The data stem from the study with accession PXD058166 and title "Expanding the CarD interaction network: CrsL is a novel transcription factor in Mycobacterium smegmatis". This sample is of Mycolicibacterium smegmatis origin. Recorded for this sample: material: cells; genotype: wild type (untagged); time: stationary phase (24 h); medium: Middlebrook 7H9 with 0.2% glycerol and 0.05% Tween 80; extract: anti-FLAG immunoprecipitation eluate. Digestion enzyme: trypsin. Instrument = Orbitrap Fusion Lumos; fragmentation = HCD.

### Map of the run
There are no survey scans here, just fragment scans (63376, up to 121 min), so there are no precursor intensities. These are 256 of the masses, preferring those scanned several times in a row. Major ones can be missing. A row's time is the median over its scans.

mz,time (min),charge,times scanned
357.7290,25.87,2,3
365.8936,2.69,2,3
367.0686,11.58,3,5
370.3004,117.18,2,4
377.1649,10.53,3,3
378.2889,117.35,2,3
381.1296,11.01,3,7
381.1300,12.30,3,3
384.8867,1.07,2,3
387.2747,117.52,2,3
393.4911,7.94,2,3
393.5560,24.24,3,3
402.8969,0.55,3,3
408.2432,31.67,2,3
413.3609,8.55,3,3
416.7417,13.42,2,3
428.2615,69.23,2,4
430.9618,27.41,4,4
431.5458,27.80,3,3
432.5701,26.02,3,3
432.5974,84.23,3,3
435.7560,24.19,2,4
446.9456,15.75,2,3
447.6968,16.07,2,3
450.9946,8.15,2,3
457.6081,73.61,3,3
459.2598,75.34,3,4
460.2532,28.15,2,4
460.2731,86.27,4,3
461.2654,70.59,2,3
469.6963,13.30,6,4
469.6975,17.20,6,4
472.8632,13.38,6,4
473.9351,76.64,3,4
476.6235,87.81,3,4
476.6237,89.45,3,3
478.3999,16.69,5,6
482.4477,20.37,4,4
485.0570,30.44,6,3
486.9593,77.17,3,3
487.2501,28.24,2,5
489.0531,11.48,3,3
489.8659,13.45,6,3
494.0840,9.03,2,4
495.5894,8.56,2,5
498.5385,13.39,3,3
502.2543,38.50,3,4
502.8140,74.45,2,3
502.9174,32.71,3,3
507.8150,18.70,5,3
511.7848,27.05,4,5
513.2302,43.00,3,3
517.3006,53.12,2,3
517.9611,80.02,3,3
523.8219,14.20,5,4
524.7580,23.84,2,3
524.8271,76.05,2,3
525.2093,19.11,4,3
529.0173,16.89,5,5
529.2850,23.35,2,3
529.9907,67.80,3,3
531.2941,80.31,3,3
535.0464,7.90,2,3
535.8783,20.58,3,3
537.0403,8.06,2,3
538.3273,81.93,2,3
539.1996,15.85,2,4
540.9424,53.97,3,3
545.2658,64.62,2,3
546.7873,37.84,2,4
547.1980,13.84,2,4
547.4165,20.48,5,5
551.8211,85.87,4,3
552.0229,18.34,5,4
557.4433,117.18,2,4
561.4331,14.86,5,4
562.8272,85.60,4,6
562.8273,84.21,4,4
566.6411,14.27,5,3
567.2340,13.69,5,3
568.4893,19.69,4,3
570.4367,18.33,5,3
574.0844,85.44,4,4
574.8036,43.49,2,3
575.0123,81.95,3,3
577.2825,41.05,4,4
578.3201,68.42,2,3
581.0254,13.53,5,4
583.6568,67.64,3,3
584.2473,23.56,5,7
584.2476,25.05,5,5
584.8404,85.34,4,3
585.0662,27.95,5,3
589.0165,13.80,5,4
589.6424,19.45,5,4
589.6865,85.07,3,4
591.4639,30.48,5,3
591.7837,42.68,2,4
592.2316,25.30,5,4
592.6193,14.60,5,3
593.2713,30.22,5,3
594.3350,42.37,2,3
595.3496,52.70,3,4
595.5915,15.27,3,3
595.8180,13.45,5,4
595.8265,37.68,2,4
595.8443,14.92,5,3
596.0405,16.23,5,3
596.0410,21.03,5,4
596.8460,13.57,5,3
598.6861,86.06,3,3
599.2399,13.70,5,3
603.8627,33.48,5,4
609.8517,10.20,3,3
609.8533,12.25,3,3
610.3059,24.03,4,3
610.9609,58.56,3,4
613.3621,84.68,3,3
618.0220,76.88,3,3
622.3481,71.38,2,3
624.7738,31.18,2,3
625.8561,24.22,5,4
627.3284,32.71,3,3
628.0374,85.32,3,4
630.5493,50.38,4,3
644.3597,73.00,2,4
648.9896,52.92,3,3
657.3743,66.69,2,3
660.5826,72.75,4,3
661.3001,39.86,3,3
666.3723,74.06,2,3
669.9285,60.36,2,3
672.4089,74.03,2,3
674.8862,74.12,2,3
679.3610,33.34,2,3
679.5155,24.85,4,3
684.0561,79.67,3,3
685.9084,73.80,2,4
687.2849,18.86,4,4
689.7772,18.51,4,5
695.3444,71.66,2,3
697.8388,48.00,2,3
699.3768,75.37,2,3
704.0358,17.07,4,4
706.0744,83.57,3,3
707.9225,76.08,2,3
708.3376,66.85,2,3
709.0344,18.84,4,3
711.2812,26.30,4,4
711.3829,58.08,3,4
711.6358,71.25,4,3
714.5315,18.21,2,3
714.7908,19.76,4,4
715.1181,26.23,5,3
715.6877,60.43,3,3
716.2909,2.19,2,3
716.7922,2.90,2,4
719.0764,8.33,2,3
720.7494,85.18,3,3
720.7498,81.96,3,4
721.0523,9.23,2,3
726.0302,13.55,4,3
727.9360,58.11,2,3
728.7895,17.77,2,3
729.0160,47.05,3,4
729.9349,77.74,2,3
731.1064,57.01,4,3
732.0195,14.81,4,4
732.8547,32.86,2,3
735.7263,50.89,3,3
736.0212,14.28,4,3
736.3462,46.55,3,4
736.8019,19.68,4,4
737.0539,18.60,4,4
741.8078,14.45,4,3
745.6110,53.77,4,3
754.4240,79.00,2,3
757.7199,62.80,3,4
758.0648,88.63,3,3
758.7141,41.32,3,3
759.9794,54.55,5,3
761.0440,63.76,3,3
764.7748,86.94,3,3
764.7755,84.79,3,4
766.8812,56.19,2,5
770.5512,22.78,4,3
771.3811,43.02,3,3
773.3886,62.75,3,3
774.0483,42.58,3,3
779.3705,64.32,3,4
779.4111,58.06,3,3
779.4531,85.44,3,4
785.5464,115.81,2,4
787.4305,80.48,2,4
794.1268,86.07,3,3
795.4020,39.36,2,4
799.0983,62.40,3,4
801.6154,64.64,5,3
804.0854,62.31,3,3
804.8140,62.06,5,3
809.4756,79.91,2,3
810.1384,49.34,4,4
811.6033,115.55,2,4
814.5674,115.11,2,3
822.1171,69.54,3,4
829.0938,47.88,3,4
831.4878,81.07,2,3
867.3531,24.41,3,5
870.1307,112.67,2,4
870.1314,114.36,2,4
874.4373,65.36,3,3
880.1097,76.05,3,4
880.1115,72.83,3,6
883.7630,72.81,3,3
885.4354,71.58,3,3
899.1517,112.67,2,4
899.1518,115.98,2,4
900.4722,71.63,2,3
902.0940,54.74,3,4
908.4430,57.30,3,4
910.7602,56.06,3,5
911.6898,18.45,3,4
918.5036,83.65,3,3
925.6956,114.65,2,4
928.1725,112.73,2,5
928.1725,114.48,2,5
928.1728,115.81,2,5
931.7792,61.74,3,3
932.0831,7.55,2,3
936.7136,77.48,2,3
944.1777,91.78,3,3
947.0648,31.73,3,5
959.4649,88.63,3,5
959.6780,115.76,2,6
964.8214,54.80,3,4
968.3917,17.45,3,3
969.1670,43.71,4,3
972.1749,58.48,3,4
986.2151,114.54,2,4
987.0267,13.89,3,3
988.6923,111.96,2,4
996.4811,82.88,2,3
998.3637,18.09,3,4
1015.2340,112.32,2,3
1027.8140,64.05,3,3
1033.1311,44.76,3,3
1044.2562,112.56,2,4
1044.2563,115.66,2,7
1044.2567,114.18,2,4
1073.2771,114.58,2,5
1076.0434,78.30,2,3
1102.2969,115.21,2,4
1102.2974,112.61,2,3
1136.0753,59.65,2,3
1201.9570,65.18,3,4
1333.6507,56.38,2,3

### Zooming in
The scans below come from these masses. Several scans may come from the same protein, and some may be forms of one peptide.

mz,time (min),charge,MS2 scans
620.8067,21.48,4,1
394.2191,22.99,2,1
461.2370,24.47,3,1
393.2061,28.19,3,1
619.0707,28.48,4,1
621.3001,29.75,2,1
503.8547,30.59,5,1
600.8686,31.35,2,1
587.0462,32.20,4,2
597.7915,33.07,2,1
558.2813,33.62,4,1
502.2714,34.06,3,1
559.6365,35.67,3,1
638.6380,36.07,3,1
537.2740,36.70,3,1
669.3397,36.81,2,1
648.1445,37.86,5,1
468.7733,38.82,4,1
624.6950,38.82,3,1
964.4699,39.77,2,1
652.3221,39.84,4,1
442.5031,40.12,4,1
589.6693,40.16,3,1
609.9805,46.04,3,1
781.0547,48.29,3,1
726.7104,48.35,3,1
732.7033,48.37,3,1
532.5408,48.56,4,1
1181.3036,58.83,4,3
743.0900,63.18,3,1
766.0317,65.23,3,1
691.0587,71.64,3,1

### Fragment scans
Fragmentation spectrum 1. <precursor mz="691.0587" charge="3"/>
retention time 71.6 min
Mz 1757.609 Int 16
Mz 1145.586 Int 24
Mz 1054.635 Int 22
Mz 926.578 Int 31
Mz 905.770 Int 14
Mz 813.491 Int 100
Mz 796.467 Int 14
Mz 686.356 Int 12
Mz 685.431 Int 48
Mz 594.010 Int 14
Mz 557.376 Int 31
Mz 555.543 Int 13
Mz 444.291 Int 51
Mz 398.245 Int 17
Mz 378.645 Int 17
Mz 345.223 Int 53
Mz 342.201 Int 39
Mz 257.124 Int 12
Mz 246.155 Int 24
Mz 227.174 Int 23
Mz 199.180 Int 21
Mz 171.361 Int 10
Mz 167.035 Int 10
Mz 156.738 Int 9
First choice: ILDIFEGTQQIQQLVVAR (confidence 0.99)
From: Acyl-CoA dehydrogenase (fadE23, I7G5N6)
Annotation: 199.180: a2 | 227.174: b2 | 246.155: y2 | 257.124: int. QQ | 342.201: b3 | 345.223: y3 | 444.291: y4 | 557.376: y5 | 685.431: y6 | 796.467: y7-NH3 | 813.491: y7 | 926.578: y8 | 1054.635: y9 | 1145.586: b10

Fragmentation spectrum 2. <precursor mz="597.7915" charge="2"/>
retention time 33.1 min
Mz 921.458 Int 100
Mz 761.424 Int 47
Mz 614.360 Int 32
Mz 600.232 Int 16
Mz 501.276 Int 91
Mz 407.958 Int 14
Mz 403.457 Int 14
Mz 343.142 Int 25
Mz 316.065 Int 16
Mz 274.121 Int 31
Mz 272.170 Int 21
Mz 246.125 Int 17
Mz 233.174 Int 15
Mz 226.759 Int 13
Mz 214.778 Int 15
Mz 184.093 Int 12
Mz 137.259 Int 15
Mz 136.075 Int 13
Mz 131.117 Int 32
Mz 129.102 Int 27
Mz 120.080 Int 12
First choice: LC[Carbamidomethyl]C[Carbamidomethyl]FIGATPR (confidence 0.99)
From: Response regulator receiver modulated FAD-dependent pyridine nucleotide-disulfide oxidoreductase (MSMEI_1480, I7FGH9)
Annotation: 120.080: imm(F) | 246.125: a2 | 272.170: y2 | 274.121: b2 | 501.276: y5 | 614.360: y6 | 761.424: y7 | 921.458: y8

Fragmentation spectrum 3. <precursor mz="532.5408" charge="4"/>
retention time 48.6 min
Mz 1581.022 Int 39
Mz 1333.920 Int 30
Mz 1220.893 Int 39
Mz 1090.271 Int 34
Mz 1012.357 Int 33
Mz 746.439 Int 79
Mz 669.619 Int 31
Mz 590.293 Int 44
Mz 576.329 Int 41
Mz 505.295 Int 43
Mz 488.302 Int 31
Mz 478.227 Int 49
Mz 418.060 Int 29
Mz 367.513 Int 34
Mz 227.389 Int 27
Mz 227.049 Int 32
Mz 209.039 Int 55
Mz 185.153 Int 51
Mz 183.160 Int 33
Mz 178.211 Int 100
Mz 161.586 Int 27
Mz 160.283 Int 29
First choice: no reliable match

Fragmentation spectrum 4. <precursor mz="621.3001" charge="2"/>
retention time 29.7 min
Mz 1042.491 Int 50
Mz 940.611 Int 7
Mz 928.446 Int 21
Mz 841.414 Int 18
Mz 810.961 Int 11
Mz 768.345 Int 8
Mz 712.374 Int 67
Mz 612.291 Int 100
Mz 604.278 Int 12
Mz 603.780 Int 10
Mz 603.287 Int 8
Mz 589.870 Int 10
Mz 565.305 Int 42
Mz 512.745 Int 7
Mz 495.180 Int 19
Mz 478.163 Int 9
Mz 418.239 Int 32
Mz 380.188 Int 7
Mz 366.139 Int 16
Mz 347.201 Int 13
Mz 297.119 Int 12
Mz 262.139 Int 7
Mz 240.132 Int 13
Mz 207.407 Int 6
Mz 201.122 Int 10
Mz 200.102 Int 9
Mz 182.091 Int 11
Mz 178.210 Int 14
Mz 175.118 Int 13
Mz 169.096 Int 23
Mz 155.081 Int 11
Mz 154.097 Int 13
First choice: QANSEFFAATR (confidence 0.99)
From: FtsK domain-containing protein (MSMEI_0062, I7G2E5)
Annotation: 175.118: y1 | 182.091: b2-H2O | 200.102: b2 | 297.119: b3-NH3 | 347.201: y3 | 418.239: y4 | 512.745: y9-H2O++ | 565.305: y5 | 612.291: p-H2O++ | 712.374: y6 | 841.414: y7 | 928.446: y8 | 1042.491: y9

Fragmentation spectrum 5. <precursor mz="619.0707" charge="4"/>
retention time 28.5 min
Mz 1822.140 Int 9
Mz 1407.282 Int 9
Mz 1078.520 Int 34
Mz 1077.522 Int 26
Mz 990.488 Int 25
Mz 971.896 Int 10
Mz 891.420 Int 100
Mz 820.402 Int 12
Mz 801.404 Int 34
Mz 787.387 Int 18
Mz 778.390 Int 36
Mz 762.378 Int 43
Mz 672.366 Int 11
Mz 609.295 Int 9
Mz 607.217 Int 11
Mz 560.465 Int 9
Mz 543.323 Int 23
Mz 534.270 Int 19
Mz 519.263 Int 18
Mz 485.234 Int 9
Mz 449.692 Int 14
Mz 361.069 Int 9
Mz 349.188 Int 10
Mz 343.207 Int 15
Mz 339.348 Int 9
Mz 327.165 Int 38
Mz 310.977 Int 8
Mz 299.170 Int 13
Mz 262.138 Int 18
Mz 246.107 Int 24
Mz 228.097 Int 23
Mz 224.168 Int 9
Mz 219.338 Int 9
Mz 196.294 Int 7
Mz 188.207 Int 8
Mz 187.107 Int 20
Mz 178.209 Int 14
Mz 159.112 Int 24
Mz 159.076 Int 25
First choice: KVSNEWHHLVGAQSVEEVTPAR (confidence 0.60)
From: FtsK domain-containing protein (MSMEI_0062, I7G2E5), if the peptide is right
Annotation: 343.207: y3 | 543.323: y5 | 672.366: y6 | 778.390: b14-H2O++ | 787.387: b14++ | 801.404: y7
Probably co-isolated: SASVEDINAAMK/2 at m/z 618.30, with 159.076: b2 | 246.107: b3 | 349.188: y3 | 534.270: y5 | 762.378: y7 | 891.420: y8 | 990.488: y9 | 1077.522: y10

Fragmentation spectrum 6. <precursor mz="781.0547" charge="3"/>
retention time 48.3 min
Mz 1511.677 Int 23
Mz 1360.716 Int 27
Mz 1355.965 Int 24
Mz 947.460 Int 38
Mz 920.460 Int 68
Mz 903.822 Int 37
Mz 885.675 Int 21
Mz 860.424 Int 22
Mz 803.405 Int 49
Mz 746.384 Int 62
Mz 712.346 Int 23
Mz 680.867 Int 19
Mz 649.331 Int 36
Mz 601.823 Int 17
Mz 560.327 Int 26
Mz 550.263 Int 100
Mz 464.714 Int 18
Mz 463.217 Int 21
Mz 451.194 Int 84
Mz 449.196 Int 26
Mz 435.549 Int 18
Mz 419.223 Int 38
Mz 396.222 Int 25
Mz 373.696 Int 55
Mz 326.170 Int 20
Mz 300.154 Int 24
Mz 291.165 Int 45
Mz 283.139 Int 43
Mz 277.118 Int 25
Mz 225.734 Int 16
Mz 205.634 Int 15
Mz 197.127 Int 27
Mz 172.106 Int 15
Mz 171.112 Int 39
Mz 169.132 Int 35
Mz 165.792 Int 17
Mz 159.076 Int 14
First choice: AVEMAGTTGYSEQTLLEKWAR (confidence 0.90)
From: Acyl-CoA dehydrogenase (fadE23, I7G5N6)
Annotation: 171.112: b2 | 300.154: b3 | 560.327: y4 | 680.867: y11++ | 920.460: y16++ | 947.460: y17-NH3++ | 1360.716: y11

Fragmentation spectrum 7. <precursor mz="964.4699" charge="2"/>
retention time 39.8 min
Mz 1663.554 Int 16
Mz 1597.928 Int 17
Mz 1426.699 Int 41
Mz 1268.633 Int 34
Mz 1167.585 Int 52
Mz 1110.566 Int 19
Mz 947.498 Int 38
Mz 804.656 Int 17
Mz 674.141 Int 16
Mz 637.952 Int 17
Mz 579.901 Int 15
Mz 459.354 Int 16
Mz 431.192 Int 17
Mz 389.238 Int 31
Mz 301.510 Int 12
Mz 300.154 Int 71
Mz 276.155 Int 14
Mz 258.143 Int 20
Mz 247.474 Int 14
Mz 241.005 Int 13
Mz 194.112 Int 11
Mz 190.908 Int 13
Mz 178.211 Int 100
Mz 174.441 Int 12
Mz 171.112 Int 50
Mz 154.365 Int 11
Against scan 6, this peptide measures about 413.22 Da lighter. The peaks in common include scan 6's b2 and b3. Moved by the same mass: that scan's y11 to 947.498 (y8 here).
First choice: AVEMAGTTGYSEQTLLEK (confidence 0.99)
From: Acyl-CoA dehydrogenase (fadE23, I7G5N6)
Annotation: 171.112: b2 | 258.143: y2-H2O | 276.155: y2 | 300.154: b3 | 389.238: y3 | 431.192: b4 | 947.498: y8 | 1110.566: y9 | 1167.585: y10 | 1268.633: y11 | 1426.699: y13

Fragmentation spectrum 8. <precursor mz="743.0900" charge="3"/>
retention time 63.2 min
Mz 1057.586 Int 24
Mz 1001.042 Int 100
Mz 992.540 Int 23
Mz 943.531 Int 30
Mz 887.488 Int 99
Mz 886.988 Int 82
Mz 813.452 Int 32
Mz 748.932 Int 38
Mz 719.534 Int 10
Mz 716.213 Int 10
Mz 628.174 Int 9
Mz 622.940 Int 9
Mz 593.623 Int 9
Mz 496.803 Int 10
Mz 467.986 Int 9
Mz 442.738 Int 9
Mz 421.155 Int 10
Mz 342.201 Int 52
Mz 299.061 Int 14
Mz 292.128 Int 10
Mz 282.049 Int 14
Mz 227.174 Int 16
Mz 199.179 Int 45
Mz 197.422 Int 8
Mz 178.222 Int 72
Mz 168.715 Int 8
First choice: ILDIFEGTQQIQQLVVARR (confidence 0.90)
From: Acyl-CoA dehydrogenase (fadE23, I7G5N6)
Annotation: 199.179: a2 | 227.174: b2 | 342.201: b3 | 748.932: y13++ | 813.452: y14++ | 886.988: y15++ | 887.488: y15++ isotope | 943.531: y16++ | 1001.042: y17++ | 1057.586: y18++

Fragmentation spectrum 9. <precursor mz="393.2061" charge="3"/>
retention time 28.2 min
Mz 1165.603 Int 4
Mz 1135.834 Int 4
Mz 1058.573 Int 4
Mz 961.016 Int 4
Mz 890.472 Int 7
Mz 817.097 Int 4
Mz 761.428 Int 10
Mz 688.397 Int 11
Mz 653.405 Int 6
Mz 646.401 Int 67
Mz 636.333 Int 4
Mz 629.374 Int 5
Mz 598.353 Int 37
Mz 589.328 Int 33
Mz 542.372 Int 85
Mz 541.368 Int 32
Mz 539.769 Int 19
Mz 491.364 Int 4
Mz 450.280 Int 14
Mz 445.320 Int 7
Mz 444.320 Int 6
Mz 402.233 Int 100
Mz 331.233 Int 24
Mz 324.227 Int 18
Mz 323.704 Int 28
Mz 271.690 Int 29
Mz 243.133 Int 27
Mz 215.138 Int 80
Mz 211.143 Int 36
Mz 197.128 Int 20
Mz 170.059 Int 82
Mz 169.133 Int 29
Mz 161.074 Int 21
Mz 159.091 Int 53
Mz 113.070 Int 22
First choice: VGMEDPVKFR (confidence 0.99)
From: FtsK domain-containing protein (MSMEI_0062, I7G2E5)
Annotation: 323.704: y5++ | 450.280: y3 | 539.769: y9++ | 629.374: y5-NH3 | 646.401: y5 | 761.428: y6 | 890.472: y7

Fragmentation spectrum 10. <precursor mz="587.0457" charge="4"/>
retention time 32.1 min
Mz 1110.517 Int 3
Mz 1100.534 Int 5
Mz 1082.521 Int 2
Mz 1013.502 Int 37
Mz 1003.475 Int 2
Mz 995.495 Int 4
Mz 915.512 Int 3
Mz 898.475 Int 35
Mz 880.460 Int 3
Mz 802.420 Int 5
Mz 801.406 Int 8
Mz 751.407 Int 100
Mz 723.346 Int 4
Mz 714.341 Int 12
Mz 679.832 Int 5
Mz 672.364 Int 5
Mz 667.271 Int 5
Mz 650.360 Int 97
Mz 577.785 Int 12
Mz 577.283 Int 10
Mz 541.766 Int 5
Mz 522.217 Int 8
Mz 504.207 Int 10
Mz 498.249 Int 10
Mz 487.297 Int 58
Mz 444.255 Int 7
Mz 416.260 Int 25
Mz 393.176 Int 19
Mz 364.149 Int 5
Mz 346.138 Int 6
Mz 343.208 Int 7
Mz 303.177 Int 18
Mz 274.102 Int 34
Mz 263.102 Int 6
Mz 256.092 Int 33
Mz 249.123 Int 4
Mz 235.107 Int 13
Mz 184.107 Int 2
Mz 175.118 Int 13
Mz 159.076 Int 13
First choice: VSNEWHHLVGAQSVEEVTPAR (confidence 0.90)
From: FtsK domain-containing protein (MSMEI_0062, I7G2E5)
Annotation: 175.118: y1 | 343.208: y3 | 444.255: y4 | 672.364: y6 | 679.832: b12++ | 714.341: b13-H2O++ | 723.346: b13++ | 801.406: y7 | 1003.475: b8
Probably co-isolated: ASDFTYAIQR/2 at m/z 586.29, with 159.076: b2 | 274.102: b3 | 303.177: y2 | 416.260: y3 | 487.297: y4 | 522.217: b5 | 650.360: y5 | 751.407: y6 | 898.475: y7 | 1013.502: y8 | 1100.534: y9

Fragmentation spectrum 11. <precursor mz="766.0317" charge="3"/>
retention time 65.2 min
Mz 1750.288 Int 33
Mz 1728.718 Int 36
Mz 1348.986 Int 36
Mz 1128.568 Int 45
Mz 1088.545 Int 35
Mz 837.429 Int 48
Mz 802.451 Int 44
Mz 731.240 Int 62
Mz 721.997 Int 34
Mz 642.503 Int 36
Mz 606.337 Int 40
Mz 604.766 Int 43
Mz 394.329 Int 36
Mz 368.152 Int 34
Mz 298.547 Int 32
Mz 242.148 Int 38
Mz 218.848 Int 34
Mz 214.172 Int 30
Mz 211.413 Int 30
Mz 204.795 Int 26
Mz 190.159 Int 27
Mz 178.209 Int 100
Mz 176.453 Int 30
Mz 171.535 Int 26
First choice: QLPVPGC[Carbamidomethyl]WDDPDNPVNFIGR (confidence 0.60)
From: Response regulator receiver modulated FAD-dependent pyridine nucleotide-disulfide oxidoreductase (MSMEI_1480, I7FGH9), if the peptide is right
Annotation: 242.148: b2 | 606.337: y5 | 802.451: y7 | 1128.568: y10

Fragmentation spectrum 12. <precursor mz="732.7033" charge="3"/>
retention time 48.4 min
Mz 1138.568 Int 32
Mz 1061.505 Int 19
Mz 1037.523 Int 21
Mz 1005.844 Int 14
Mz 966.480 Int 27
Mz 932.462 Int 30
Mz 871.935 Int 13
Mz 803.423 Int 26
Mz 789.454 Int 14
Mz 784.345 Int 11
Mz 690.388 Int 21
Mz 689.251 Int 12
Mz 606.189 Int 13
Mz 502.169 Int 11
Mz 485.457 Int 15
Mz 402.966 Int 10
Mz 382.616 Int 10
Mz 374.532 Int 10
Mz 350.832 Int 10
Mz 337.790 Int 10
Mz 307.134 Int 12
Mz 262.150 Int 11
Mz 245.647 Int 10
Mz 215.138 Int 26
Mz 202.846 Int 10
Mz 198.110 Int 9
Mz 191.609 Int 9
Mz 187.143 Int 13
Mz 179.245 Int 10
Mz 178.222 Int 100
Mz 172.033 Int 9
First choice: LPHTAAVVTNMEEEAELVSR (confidence 0.90)
From: FtsK domain-containing protein (MSMEI_0062, I7G2E5)
Annotation: 262.150: y2 | 690.388: b7 | 789.454: b8 | 803.423: y7 | 932.462: y8 | 1061.505: y9

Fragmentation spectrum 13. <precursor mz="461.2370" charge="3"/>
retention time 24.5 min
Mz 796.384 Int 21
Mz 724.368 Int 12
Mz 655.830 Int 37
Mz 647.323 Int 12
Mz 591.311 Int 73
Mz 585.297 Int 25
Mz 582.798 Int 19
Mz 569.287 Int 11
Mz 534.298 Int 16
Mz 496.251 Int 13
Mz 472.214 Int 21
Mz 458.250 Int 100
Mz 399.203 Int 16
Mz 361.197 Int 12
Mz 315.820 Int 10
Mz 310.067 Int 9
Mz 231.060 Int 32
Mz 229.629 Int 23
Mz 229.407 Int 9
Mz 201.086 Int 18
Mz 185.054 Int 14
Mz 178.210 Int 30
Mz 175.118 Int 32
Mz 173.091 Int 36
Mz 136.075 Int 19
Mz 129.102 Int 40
First choice: AEDRLPNQPWR (confidence 0.99)
From: FtsK domain-containing protein (MSMEI_0062, I7G2E5)
Annotation: 173.091: a2 | 175.118: y1 | 201.086: b2 | 229.629: y3++ | 361.197: y2 | 399.203: y6++ | 458.250: y3 | 472.214: b4 | 569.287: y4-NH3 | 582.798: y9-NH3++ | 585.297: b5 | 591.311: y9++ | 647.323: y10-NH3++ | 655.830: y10++

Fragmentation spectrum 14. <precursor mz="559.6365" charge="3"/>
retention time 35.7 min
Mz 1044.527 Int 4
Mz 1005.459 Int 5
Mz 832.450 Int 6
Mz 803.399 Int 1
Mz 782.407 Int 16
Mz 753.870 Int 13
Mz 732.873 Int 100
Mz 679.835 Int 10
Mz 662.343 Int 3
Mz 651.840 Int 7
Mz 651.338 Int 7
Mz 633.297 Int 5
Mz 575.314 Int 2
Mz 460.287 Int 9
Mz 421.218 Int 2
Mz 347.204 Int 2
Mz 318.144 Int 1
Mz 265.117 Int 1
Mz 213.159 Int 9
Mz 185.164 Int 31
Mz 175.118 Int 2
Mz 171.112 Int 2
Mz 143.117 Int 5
First choice: LVYTRPDGLSDLTAR (confidence 0.99)
From: FtsK domain-containing protein (MSMEI_0062, I7G2E5)
Annotation: 143.117: int. GL-CO | 171.112: int. GL | 175.118: y1 | 185.164: a2 | 213.159: b2 | 265.117: int. YT | 347.204: y3 | 421.218: int. YTR | 460.287: y4 | 575.314: y5 | 651.338: y12++ | 651.840: y12++ isotope | 662.343: y6 | 732.873: y13++ | 782.407: y14++ | 832.450: y8 | 1044.527: y10

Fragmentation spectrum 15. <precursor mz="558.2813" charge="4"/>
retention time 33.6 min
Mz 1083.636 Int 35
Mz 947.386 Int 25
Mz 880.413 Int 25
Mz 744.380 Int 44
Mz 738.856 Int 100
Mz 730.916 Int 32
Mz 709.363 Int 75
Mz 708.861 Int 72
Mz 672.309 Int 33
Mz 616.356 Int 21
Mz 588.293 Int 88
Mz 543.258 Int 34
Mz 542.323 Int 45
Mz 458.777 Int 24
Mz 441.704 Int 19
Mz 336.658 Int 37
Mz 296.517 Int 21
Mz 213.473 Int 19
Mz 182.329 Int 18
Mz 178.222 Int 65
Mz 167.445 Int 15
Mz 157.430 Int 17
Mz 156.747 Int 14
First choice: QAGMQVGAAGALSGVAEYEKHR (confidence 0.60)
From: FtsK domain-containing protein (MSMEI_0062, I7G2E5), if the peptide is right
Annotation: 588.293: y10++ | 672.309: b7 | 708.861: y13++ | 709.363: y13++ isotope | 744.380: y14++

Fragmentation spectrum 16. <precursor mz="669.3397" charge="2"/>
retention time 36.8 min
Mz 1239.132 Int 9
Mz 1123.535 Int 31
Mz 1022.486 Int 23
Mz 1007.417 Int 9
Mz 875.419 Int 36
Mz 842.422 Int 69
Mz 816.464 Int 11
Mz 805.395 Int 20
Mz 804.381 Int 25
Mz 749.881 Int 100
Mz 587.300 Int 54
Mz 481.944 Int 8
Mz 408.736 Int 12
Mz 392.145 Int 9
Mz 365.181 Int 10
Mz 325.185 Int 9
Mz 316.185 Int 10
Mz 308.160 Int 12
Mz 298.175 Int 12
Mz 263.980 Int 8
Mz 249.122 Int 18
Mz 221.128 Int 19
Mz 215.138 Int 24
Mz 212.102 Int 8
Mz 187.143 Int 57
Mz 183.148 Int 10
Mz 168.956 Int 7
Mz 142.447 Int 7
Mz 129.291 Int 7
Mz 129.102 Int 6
First choice: TITFADGDTIGAR (confidence 0.90)
From: Response regulator receiver modulated FAD-dependent pyridine nucleotide-disulfide oxidoreductase (MSMEI_1480, I7FGH9)
Annotation: 187.143: a2 | 215.138: b2 | 298.175: b3-H2O | 308.160: y6-NH3++ | 316.185: b3 | 804.381: y8 | 875.419: y9 | 1022.486: y10 | 1123.535: y11

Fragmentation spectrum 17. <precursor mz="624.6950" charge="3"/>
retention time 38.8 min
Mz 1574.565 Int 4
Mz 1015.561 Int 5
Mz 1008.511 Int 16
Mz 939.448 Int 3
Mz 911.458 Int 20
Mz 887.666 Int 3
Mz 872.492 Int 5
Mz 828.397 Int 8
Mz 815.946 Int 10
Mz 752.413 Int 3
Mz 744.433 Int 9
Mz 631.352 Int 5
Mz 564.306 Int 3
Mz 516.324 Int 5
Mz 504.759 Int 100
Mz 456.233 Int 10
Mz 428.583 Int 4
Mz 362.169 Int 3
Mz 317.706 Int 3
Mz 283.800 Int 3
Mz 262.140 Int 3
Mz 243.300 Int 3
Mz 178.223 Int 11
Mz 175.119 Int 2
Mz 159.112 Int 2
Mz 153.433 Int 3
First choice: KLAGWSITGTIIDKNVR (confidence 0.90)
From: FtsK domain-containing protein (MSMEI_0062, I7G2E5)
Annotation: 175.119: y1 | 516.324: y4 | 631.352: y5 | 744.433: y6 | 815.946: y15++ | 872.492: y16++ | 1015.561: b10

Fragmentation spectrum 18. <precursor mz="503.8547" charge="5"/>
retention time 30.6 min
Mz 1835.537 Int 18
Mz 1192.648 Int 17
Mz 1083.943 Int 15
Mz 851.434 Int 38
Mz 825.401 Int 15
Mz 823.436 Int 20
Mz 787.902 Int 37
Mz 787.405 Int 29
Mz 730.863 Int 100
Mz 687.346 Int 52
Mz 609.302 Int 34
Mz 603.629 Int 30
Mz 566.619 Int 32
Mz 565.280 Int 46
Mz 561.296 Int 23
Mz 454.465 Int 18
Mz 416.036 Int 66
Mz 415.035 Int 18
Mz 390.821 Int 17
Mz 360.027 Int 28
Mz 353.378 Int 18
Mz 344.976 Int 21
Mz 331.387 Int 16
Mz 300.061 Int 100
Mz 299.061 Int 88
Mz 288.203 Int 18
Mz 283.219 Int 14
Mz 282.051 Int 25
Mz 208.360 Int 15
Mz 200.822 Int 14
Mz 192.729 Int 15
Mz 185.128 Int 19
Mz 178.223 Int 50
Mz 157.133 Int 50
First choice: QAGMQVGAAGALSGVAEYEKHRER (confidence 0.60)
From: FtsK domain-containing protein (MSMEI_0062, I7G2E5), if the peptide is right
Annotation: 609.302: y9++ | 687.346: y11++ | 730.863: y12++ | 787.405: y13++ | 787.902: y13++ isotope | 851.434: y15++

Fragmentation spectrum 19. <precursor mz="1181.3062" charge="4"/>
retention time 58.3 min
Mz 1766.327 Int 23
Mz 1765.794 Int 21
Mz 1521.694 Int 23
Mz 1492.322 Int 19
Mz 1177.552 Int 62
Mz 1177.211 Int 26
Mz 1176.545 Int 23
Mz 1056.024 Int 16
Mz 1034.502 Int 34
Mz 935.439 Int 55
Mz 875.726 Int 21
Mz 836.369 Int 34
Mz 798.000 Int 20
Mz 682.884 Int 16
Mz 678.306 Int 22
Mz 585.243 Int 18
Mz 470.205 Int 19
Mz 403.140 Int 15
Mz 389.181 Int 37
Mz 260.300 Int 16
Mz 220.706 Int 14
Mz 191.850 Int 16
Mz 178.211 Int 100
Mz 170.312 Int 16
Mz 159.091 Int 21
First choice: none found

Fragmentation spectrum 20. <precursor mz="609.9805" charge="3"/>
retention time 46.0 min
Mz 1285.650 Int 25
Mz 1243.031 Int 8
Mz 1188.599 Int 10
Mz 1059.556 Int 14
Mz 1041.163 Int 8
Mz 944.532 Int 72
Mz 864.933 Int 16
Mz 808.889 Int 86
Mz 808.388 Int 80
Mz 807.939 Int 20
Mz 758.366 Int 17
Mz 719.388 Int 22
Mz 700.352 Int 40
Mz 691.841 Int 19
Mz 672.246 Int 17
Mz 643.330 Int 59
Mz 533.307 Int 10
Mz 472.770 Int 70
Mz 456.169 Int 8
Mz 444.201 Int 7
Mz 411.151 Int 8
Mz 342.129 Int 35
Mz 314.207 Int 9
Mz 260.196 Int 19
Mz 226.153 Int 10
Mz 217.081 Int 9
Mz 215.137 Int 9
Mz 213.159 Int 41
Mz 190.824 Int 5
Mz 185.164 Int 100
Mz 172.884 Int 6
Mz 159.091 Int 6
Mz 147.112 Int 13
First choice: VLTDNPEDPKWSWLK (confidence 0.99)
From: FtsK domain-containing protein (MSMEI_0062, I7G2E5)
Annotation: 147.112: y1 | 159.091: imm(W) | 185.164: a2 | 213.159: b2 | 215.137: int. LT | 217.081: int. TD | 226.153: int. PK | 260.196: y2 | 314.207: b3 | 342.129: int. PED | 456.169: int. DNPE | 472.770: y7++ | 533.307: y4 | 643.330: y10++ | 700.352: y11++ | 719.388: y5 | 808.388: y13++ | 808.889: y13++ isotope | 864.933: y14++ | 944.532: y7 | 1059.556: y8 | 1188.599: y9 | 1285.650: y10

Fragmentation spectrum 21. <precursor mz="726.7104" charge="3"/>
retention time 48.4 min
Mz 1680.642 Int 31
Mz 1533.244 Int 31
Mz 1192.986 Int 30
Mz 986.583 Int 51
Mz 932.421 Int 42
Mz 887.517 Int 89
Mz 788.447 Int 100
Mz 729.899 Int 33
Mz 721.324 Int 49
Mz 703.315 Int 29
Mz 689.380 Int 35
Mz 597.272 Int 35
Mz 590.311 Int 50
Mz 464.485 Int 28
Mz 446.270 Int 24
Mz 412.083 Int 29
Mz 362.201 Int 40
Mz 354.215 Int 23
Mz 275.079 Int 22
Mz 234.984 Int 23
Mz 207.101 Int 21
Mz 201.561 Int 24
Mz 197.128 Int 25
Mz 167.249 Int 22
First choice: GPHTADAAPGGPYVVVVDLTGGK (confidence 0.90)
From: FtsK domain-containing protein (MSMEI_0062, I7G2E5)
Annotation: 362.201: y4 | 590.311: y6 | 689.380: y7 | 703.315: b8-H2O | 721.324: b8 | 788.447: y8 | 887.517: y9 | 932.421: b11 | 986.583: y10

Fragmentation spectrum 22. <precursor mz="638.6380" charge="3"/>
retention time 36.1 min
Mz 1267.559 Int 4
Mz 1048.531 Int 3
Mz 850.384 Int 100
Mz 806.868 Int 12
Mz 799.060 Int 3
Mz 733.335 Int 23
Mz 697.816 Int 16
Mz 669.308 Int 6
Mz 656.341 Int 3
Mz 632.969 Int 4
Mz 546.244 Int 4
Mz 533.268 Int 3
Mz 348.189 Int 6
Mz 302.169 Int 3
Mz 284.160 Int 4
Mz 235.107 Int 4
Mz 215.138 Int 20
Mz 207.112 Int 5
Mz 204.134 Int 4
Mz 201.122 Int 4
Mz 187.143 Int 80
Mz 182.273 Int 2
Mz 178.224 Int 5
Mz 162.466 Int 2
First choice: TISFAGAEAFRDDANGSGK (confidence 0.90)
From: Acyl-CoA dehydrogenase (fadE23, I7G5N6)
Annotation: 187.143: a2 | 201.122: int. IS | 204.134: y2 | 207.112: int. SF-CO | 215.138: b2 | 235.107: int. SF | 284.160: b3-H2O | 302.169: b3 | 348.189: y4 | 533.268: y6 | 669.308: y13++ | 697.816: y14++ | 733.335: y15++ | 806.868: y16++ | 850.384: y17++

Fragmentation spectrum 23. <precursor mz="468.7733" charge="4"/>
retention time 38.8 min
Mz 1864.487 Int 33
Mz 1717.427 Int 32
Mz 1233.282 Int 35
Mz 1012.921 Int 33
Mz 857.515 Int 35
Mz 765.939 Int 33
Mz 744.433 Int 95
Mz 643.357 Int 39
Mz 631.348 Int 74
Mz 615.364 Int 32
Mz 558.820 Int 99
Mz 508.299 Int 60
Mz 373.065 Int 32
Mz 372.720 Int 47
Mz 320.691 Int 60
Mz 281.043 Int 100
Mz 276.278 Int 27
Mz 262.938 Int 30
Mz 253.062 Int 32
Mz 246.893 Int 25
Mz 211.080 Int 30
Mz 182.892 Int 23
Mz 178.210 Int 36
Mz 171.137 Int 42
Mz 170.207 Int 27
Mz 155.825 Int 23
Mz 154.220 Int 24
First choice: KLAGWSITGTIIDKNVR (confidence 0.90)
From: FtsK domain-containing protein (MSMEI_0062, I7G2E5)
Annotation: 372.720: y6++ | 508.299: y9++ | 558.820: y10++ | 615.364: y11++ | 631.348: y5 | 643.357: b6 | 744.433: y6 | 857.515: y7

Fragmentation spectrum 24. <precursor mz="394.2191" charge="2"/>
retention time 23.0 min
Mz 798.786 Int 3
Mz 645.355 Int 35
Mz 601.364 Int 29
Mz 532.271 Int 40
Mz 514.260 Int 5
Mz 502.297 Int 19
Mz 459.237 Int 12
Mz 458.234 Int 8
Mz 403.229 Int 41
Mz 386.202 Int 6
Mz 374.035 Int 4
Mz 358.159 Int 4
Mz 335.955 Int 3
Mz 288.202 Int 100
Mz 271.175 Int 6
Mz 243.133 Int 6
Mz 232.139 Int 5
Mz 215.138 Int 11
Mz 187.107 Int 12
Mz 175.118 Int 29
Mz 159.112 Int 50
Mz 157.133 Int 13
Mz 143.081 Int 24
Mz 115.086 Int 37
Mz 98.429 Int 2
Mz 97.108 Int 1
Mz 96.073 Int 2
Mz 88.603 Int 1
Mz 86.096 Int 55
First choice: AALEDLR (confidence 0.90)
From: Acyl-CoA dehydrogenase (fadE23, I7G5N6)
Annotation: 86.096: imm(L/I) | 115.086: a2 | 143.081: b2 | 175.118: y1 | 215.138: int. LE-CO | 243.133: int. LE | 271.175: y2-NH3 | 288.202: y2 | 358.159: int. LED | 386.202: y3-NH3 | 403.229: y3 | 514.260: y4-H2O | 532.271: y4 | 645.355: y5

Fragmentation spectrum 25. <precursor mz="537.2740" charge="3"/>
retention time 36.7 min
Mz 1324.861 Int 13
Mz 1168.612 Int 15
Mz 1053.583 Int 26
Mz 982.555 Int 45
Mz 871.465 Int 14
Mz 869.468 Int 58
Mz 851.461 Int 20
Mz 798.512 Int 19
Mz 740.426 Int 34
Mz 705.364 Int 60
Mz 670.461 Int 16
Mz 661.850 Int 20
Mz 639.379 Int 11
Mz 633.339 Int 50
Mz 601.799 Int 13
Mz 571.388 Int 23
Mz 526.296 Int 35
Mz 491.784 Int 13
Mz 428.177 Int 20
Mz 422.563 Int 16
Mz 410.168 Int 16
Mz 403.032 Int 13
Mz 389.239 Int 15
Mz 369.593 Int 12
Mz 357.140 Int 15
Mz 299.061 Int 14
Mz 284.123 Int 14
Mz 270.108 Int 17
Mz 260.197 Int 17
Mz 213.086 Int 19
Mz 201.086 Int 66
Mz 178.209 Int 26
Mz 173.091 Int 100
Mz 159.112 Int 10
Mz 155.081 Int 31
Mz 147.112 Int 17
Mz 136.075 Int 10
First choice: AESGPDALETLHELK (confidence 0.99)
From: Response regulator receiver modulated FAD-dependent pyridine nucleotide-disulfide oxidoreductase (MSMEI_1480, I7FGH9)
Annotation: 147.112: y1 | 155.081: int. GP | 173.091: a2 | 201.086: b2 | 213.086: int. PD | 260.197: y2 | 270.108: b3-H2O | 284.123: int. PDA | 357.140: int. SGPD | 389.239: y3 | 491.784: y8++ | 526.296: y4 | 633.339: y11++ | 639.379: y5 | 661.850: y12++ | 705.364: y13++ | 740.426: y6 | 851.461: y7-H2O | 869.468: y7 | 982.555: y8 | 1053.583: y9 | 1168.612: y10

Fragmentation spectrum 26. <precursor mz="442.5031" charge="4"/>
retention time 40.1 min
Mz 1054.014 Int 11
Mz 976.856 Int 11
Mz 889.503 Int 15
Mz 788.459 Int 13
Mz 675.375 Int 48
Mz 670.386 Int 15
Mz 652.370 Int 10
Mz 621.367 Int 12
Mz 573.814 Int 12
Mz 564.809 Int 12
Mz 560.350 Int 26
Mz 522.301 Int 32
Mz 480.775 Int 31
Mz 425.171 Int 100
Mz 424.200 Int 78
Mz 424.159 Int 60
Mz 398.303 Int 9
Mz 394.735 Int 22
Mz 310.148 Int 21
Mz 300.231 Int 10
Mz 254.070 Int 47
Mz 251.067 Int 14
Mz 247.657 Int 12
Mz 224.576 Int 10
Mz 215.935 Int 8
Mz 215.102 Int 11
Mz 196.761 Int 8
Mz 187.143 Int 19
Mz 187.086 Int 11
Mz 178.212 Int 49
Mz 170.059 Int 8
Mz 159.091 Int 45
First choice: ATHIVVWATLDKSLGR (confidence 0.99)
From: Acyl-CoA dehydrogenase (fadE23, I7G5N6)
Annotation: 159.091: imm(W) | 310.148: b3 | 394.735: y7++ | 480.775: y9++ | 522.301: b5 | 560.350: y5 | 564.809: y10-H2O++ | 573.814: y10++ | 621.367: b6 | 675.375: y6 | 788.459: y7 | 889.503: y8

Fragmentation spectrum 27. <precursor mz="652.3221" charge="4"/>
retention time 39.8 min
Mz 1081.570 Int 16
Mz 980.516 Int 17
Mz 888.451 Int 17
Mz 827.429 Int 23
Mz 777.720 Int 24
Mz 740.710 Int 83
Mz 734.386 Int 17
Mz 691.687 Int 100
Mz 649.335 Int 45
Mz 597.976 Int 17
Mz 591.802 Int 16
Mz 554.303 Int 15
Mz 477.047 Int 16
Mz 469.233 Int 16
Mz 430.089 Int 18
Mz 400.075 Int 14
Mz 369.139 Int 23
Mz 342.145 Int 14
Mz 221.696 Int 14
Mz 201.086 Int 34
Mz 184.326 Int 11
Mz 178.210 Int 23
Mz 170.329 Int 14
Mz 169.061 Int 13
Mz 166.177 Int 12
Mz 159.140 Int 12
First choice: EGAEFGAGPHGMLIGTTGSGKSEFLR (confidence 0.60)
From: FtsK domain-containing protein (MSMEI_0062, I7G2E5), if the peptide is right
Annotation: 169.061: b2-H2O | 201.086: int. AE | 369.139: b4-H2O | 591.802: y11++ | 691.687: y21+++ | 740.710: y22+++ | 827.429: y16++ | 980.516: y9 | 1081.570: y10

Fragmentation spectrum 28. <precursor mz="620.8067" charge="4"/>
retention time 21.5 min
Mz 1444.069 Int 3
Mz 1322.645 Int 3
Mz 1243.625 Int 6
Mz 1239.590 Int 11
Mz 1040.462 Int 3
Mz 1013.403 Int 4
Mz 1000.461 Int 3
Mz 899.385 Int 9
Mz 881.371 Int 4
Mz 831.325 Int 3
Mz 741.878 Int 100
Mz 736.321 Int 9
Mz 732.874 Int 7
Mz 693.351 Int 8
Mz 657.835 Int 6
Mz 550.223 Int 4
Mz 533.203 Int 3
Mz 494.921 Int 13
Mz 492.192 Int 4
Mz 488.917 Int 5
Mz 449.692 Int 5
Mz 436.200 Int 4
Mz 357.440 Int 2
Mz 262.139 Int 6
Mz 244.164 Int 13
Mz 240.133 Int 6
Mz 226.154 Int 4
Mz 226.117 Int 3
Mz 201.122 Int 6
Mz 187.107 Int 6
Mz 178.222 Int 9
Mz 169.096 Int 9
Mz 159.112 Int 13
First choice: SVYTGNNYVPAAPESSDREAKPK (confidence 0.90)
From: FtsK domain-containing protein (MSMEI_0062, I7G2E5)
Annotation: 159.112: a2 | 169.096: b2-H2O | 187.107: b2 | 226.154: y2-H2O | 240.133: int. PAA | 244.164: y2 | 494.921: y14+++ | 657.835: y12++ | 693.351: y13++ | 732.874: y14-H2O++ | 736.321: b7 | 741.878: y14++ | 881.371: b8-H2O | 899.385: b8 | 1243.625: y11

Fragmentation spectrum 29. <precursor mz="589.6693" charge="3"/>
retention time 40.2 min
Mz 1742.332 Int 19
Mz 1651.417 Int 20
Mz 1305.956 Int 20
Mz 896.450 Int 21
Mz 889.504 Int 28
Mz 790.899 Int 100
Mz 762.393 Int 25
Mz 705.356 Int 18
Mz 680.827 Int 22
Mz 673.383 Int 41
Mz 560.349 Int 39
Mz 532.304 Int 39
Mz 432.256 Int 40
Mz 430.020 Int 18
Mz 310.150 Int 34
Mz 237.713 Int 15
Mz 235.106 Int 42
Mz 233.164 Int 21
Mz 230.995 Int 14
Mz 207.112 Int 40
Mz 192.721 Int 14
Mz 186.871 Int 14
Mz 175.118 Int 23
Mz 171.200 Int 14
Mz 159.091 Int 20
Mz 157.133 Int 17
Same neutral mass as scan 26, at another charge and at about the same time. The peaks in common include scan 26's b3, y5 and y8.
First choice: ATHIVVWATLDKSLGR (confidence 0.90)
From: Acyl-CoA dehydrogenase (fadE23, I7G5N6)
Annotation: 159.091: imm(W) | 175.118: y1 | 310.150: b3 | 432.256: y4 | 532.304: y14+++ | 560.349: y5 | 889.504: y8

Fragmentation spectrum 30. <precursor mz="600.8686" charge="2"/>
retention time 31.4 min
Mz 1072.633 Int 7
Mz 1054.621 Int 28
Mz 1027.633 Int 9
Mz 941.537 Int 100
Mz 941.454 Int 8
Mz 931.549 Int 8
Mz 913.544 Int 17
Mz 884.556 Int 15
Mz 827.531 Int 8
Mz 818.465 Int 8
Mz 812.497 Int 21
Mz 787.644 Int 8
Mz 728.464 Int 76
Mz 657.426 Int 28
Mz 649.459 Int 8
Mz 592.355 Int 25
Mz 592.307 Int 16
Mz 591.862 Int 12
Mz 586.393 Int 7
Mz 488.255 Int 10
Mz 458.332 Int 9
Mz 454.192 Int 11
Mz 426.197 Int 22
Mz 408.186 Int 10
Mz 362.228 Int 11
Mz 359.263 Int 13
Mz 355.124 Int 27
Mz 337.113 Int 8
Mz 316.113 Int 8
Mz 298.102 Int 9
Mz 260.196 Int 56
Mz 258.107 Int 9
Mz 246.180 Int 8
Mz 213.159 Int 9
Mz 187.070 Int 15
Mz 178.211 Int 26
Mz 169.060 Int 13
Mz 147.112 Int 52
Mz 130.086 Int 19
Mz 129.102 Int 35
First choice: RLLGLTSAELK (confidence 0.99)
From: Acyl-CoA dehydrogenase (fadE23, I7G5N6)
Annotation: 129.102: y1-H2O | 130.086: y1-NH3 | 147.112: y1 | 260.196: y2 | 362.228: b7-H2O++ | 591.862: p-H2O++ | 592.355: p-NH3++ | 812.497: b8 | 818.465: y8 | 913.544: a9 | 931.549: y9 | 941.537: b9 | 1054.621: b10

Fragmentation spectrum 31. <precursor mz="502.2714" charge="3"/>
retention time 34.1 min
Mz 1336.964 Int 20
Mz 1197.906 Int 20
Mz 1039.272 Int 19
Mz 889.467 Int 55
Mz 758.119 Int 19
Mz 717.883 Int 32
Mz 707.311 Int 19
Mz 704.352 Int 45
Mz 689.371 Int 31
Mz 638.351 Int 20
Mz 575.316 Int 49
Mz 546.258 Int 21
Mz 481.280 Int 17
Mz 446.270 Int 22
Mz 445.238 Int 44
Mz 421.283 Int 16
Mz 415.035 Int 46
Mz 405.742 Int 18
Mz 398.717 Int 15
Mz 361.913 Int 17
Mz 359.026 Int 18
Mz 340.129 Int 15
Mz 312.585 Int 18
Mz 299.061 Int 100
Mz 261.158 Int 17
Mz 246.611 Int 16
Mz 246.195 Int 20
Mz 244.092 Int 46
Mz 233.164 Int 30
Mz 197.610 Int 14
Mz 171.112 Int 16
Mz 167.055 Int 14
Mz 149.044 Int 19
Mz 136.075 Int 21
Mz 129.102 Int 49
First choice: AVIGTPEAQYITNK (confidence 0.60)
From: FtsK domain-containing protein (MSMEI_0062, I7G2E5), if the peptide is right
Annotation: 129.102: y1-H2O | 136.075: imm(Y) | 171.112: b2 | 261.158: y2 | 638.351: y5
Probably co-isolated: AGDLFIGKEEASLR/3 at m/z 502.60, with 244.092: b3 | 446.270: y4 | 575.316: y5 | 704.352: y6

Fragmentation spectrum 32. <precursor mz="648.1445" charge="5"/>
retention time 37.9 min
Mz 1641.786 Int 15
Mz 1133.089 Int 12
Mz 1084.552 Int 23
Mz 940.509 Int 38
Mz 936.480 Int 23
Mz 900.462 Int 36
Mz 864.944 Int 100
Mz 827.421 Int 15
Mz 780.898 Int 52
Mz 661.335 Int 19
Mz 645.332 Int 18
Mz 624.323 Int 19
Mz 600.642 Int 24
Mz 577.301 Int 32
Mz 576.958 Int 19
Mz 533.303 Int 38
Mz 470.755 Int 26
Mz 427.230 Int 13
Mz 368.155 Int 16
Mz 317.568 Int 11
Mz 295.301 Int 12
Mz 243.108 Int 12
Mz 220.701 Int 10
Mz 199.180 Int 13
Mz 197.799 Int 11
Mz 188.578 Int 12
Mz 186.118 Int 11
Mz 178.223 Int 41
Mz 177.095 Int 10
First choice: LLKPNTSGELAGGQAAPAPHLEPVSHMWVTK (confidence 0.60)
From: FtsK domain-containing protein (MSMEI_0062, I7G2E5), if the peptide is right
Annotation: 199.180: a2 | 243.108: int. GGQ | 470.755: b9++ | 533.303: y4 | 576.958: y15+++ | 600.642: y16+++ | 624.323: y17+++ | 645.332: int. PAPHLE | 780.898: y13++ | 864.944: y15++ | 900.462: y16++ | 940.509: b9 | 1084.552: y9

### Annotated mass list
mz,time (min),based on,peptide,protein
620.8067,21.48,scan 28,SVYTGNNYVPAAPESSDREAKPK,FtsK domain-containing protein (I7G2E5)
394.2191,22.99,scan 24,AALEDLR,fadE23
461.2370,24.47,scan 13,AEDRLPNQPWR,FtsK domain-containing protein (I7G2E5)
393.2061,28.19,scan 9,VGMEDPVKFR,FtsK domain-containing protein (I7G2E5)
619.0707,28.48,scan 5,KVSNEWHHLVGAQSVEEVTPAR (uncertain),"FtsK domain-containing protein (I7G2E5), if the peptide is right"
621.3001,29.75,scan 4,QANSEFFAATR,FtsK domain-containing protein (I7G2E5)
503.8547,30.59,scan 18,QAGMQVGAAGALSGVAEYEKHRER (uncertain),"FtsK domain-containing protein (I7G2E5), if the peptide is right"
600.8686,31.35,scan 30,RLLGLTSAELK,fadE23
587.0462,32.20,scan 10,VSNEWHHLVGAQSVEEVTPAR,FtsK domain-containing protein (I7G2E5)
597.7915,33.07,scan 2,LC[Carbamidomethyl]C[Carbamidomethyl]FIGATPR,Response regulator receiver modulated FAD-dependent pyridine nucleotide-disulfide oxidoreductase (I7FGH9)
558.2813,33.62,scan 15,QAGMQVGAAGALSGVAEYEKHR (uncertain),"FtsK domain-containing protein (I7G2E5), if the peptide is right"
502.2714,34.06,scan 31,AVIGTPEAQYITNK (uncertain),"FtsK domain-containing protein (I7G2E5), if the peptide is right"
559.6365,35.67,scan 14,LVYTRPDGLSDLTAR,FtsK domain-containing protein (I7G2E5)
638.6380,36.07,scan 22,TISFAGAEAFRDDANGSGK,fadE23
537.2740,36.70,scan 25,AESGPDALETLHELK,Response regulator receiver modulated FAD-dependent pyridine nucleotide-disulfide oxidoreductase (I7FGH9)
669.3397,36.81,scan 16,TITFADGDTIGAR,Response regulator receiver modulated FAD-dependent pyridine nucleotide-disulfide oxidoreductase (I7FGH9)
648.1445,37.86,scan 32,LLKPNTSGELAGGQAAPAPHLEPVSHMWVTK (uncertain),"FtsK domain-containing protein (I7G2E5), if the peptide is right"
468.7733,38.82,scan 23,KLAGWSITGTIIDKNVR,FtsK domain-containing protein (I7G2E5)
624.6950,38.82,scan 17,KLAGWSITGTIIDKNVR,FtsK domain-containing protein (I7G2E5)
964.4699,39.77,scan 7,AVEMAGTTGYSEQTLLEK,fadE23
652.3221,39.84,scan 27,EGAEFGAGPHGMLIGTTGSGKSEFLR (uncertain),"FtsK domain-containing protein (I7G2E5), if the peptide is right"
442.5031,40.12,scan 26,ATHIVVWATLDKSLGR,fadE23
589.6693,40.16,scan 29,ATHIVVWATLDKSLGR,fadE23
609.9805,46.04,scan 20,VLTDNPEDPKWSWLK,FtsK domain-containing protein (I7G2E5)
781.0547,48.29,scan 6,AVEMAGTTGYSEQTLLEKWAR,fadE23
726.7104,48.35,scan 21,GPHTADAAPGGPYVVVVDLTGGK,FtsK domain-containing protein (I7G2E5)
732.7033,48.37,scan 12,LPHTAAVVTNMEEEAELVSR,FtsK domain-containing protein (I7G2E5)
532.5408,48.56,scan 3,unknown,-
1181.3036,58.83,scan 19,unknown,-
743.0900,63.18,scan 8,ILDIFEGTQQIQQLVVARR,fadE23
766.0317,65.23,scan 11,QLPVPGC[Carbamidomethyl]WDDPDNPVNFIGR (uncertain),"Response regulator receiver modulated FAD-dependent pyridine nucleotide-disulfide oxidoreductase (I7FGH9), if the peptide is right"
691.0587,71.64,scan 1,ILDIFEGTQQIQQLVVAR,fadE23

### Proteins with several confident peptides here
- Scans 1, 6, 7, 8, 22, 24, 26, 29 and 30: 8 peptides of Acyl-CoA dehydrogenase (fadE23, I7G5N6). These scans cover residues 59-77, 176-191, 273-279, 354-374 and 378-406 of its 406 residues.
- Scans 2, 16 and 25: 3 peptides of Response regulator receiver modulated FAD-dependent pyridine nucleotide-disulfide oxidoreductase (MSMEI_1480, I7FGH9). These scans cover residues 43-57, 324-336 and 475-484 of its 563 residues. Scan 11 may belong here too.
- Scans 4, 9, 10, 12, 13, 14, 17, 20, 21, 23 and 28: 10 peptides of FtsK domain-containing protein (MSMEI_0062, I7G2E5). These scans cover residues 149-159, 257-271, 290-327, 361-371, 391-407, 412-432, 523-542 and 687-719 of its 742 residues. Scans 5, 15, 18, 27, 31 and 32 may belong here too.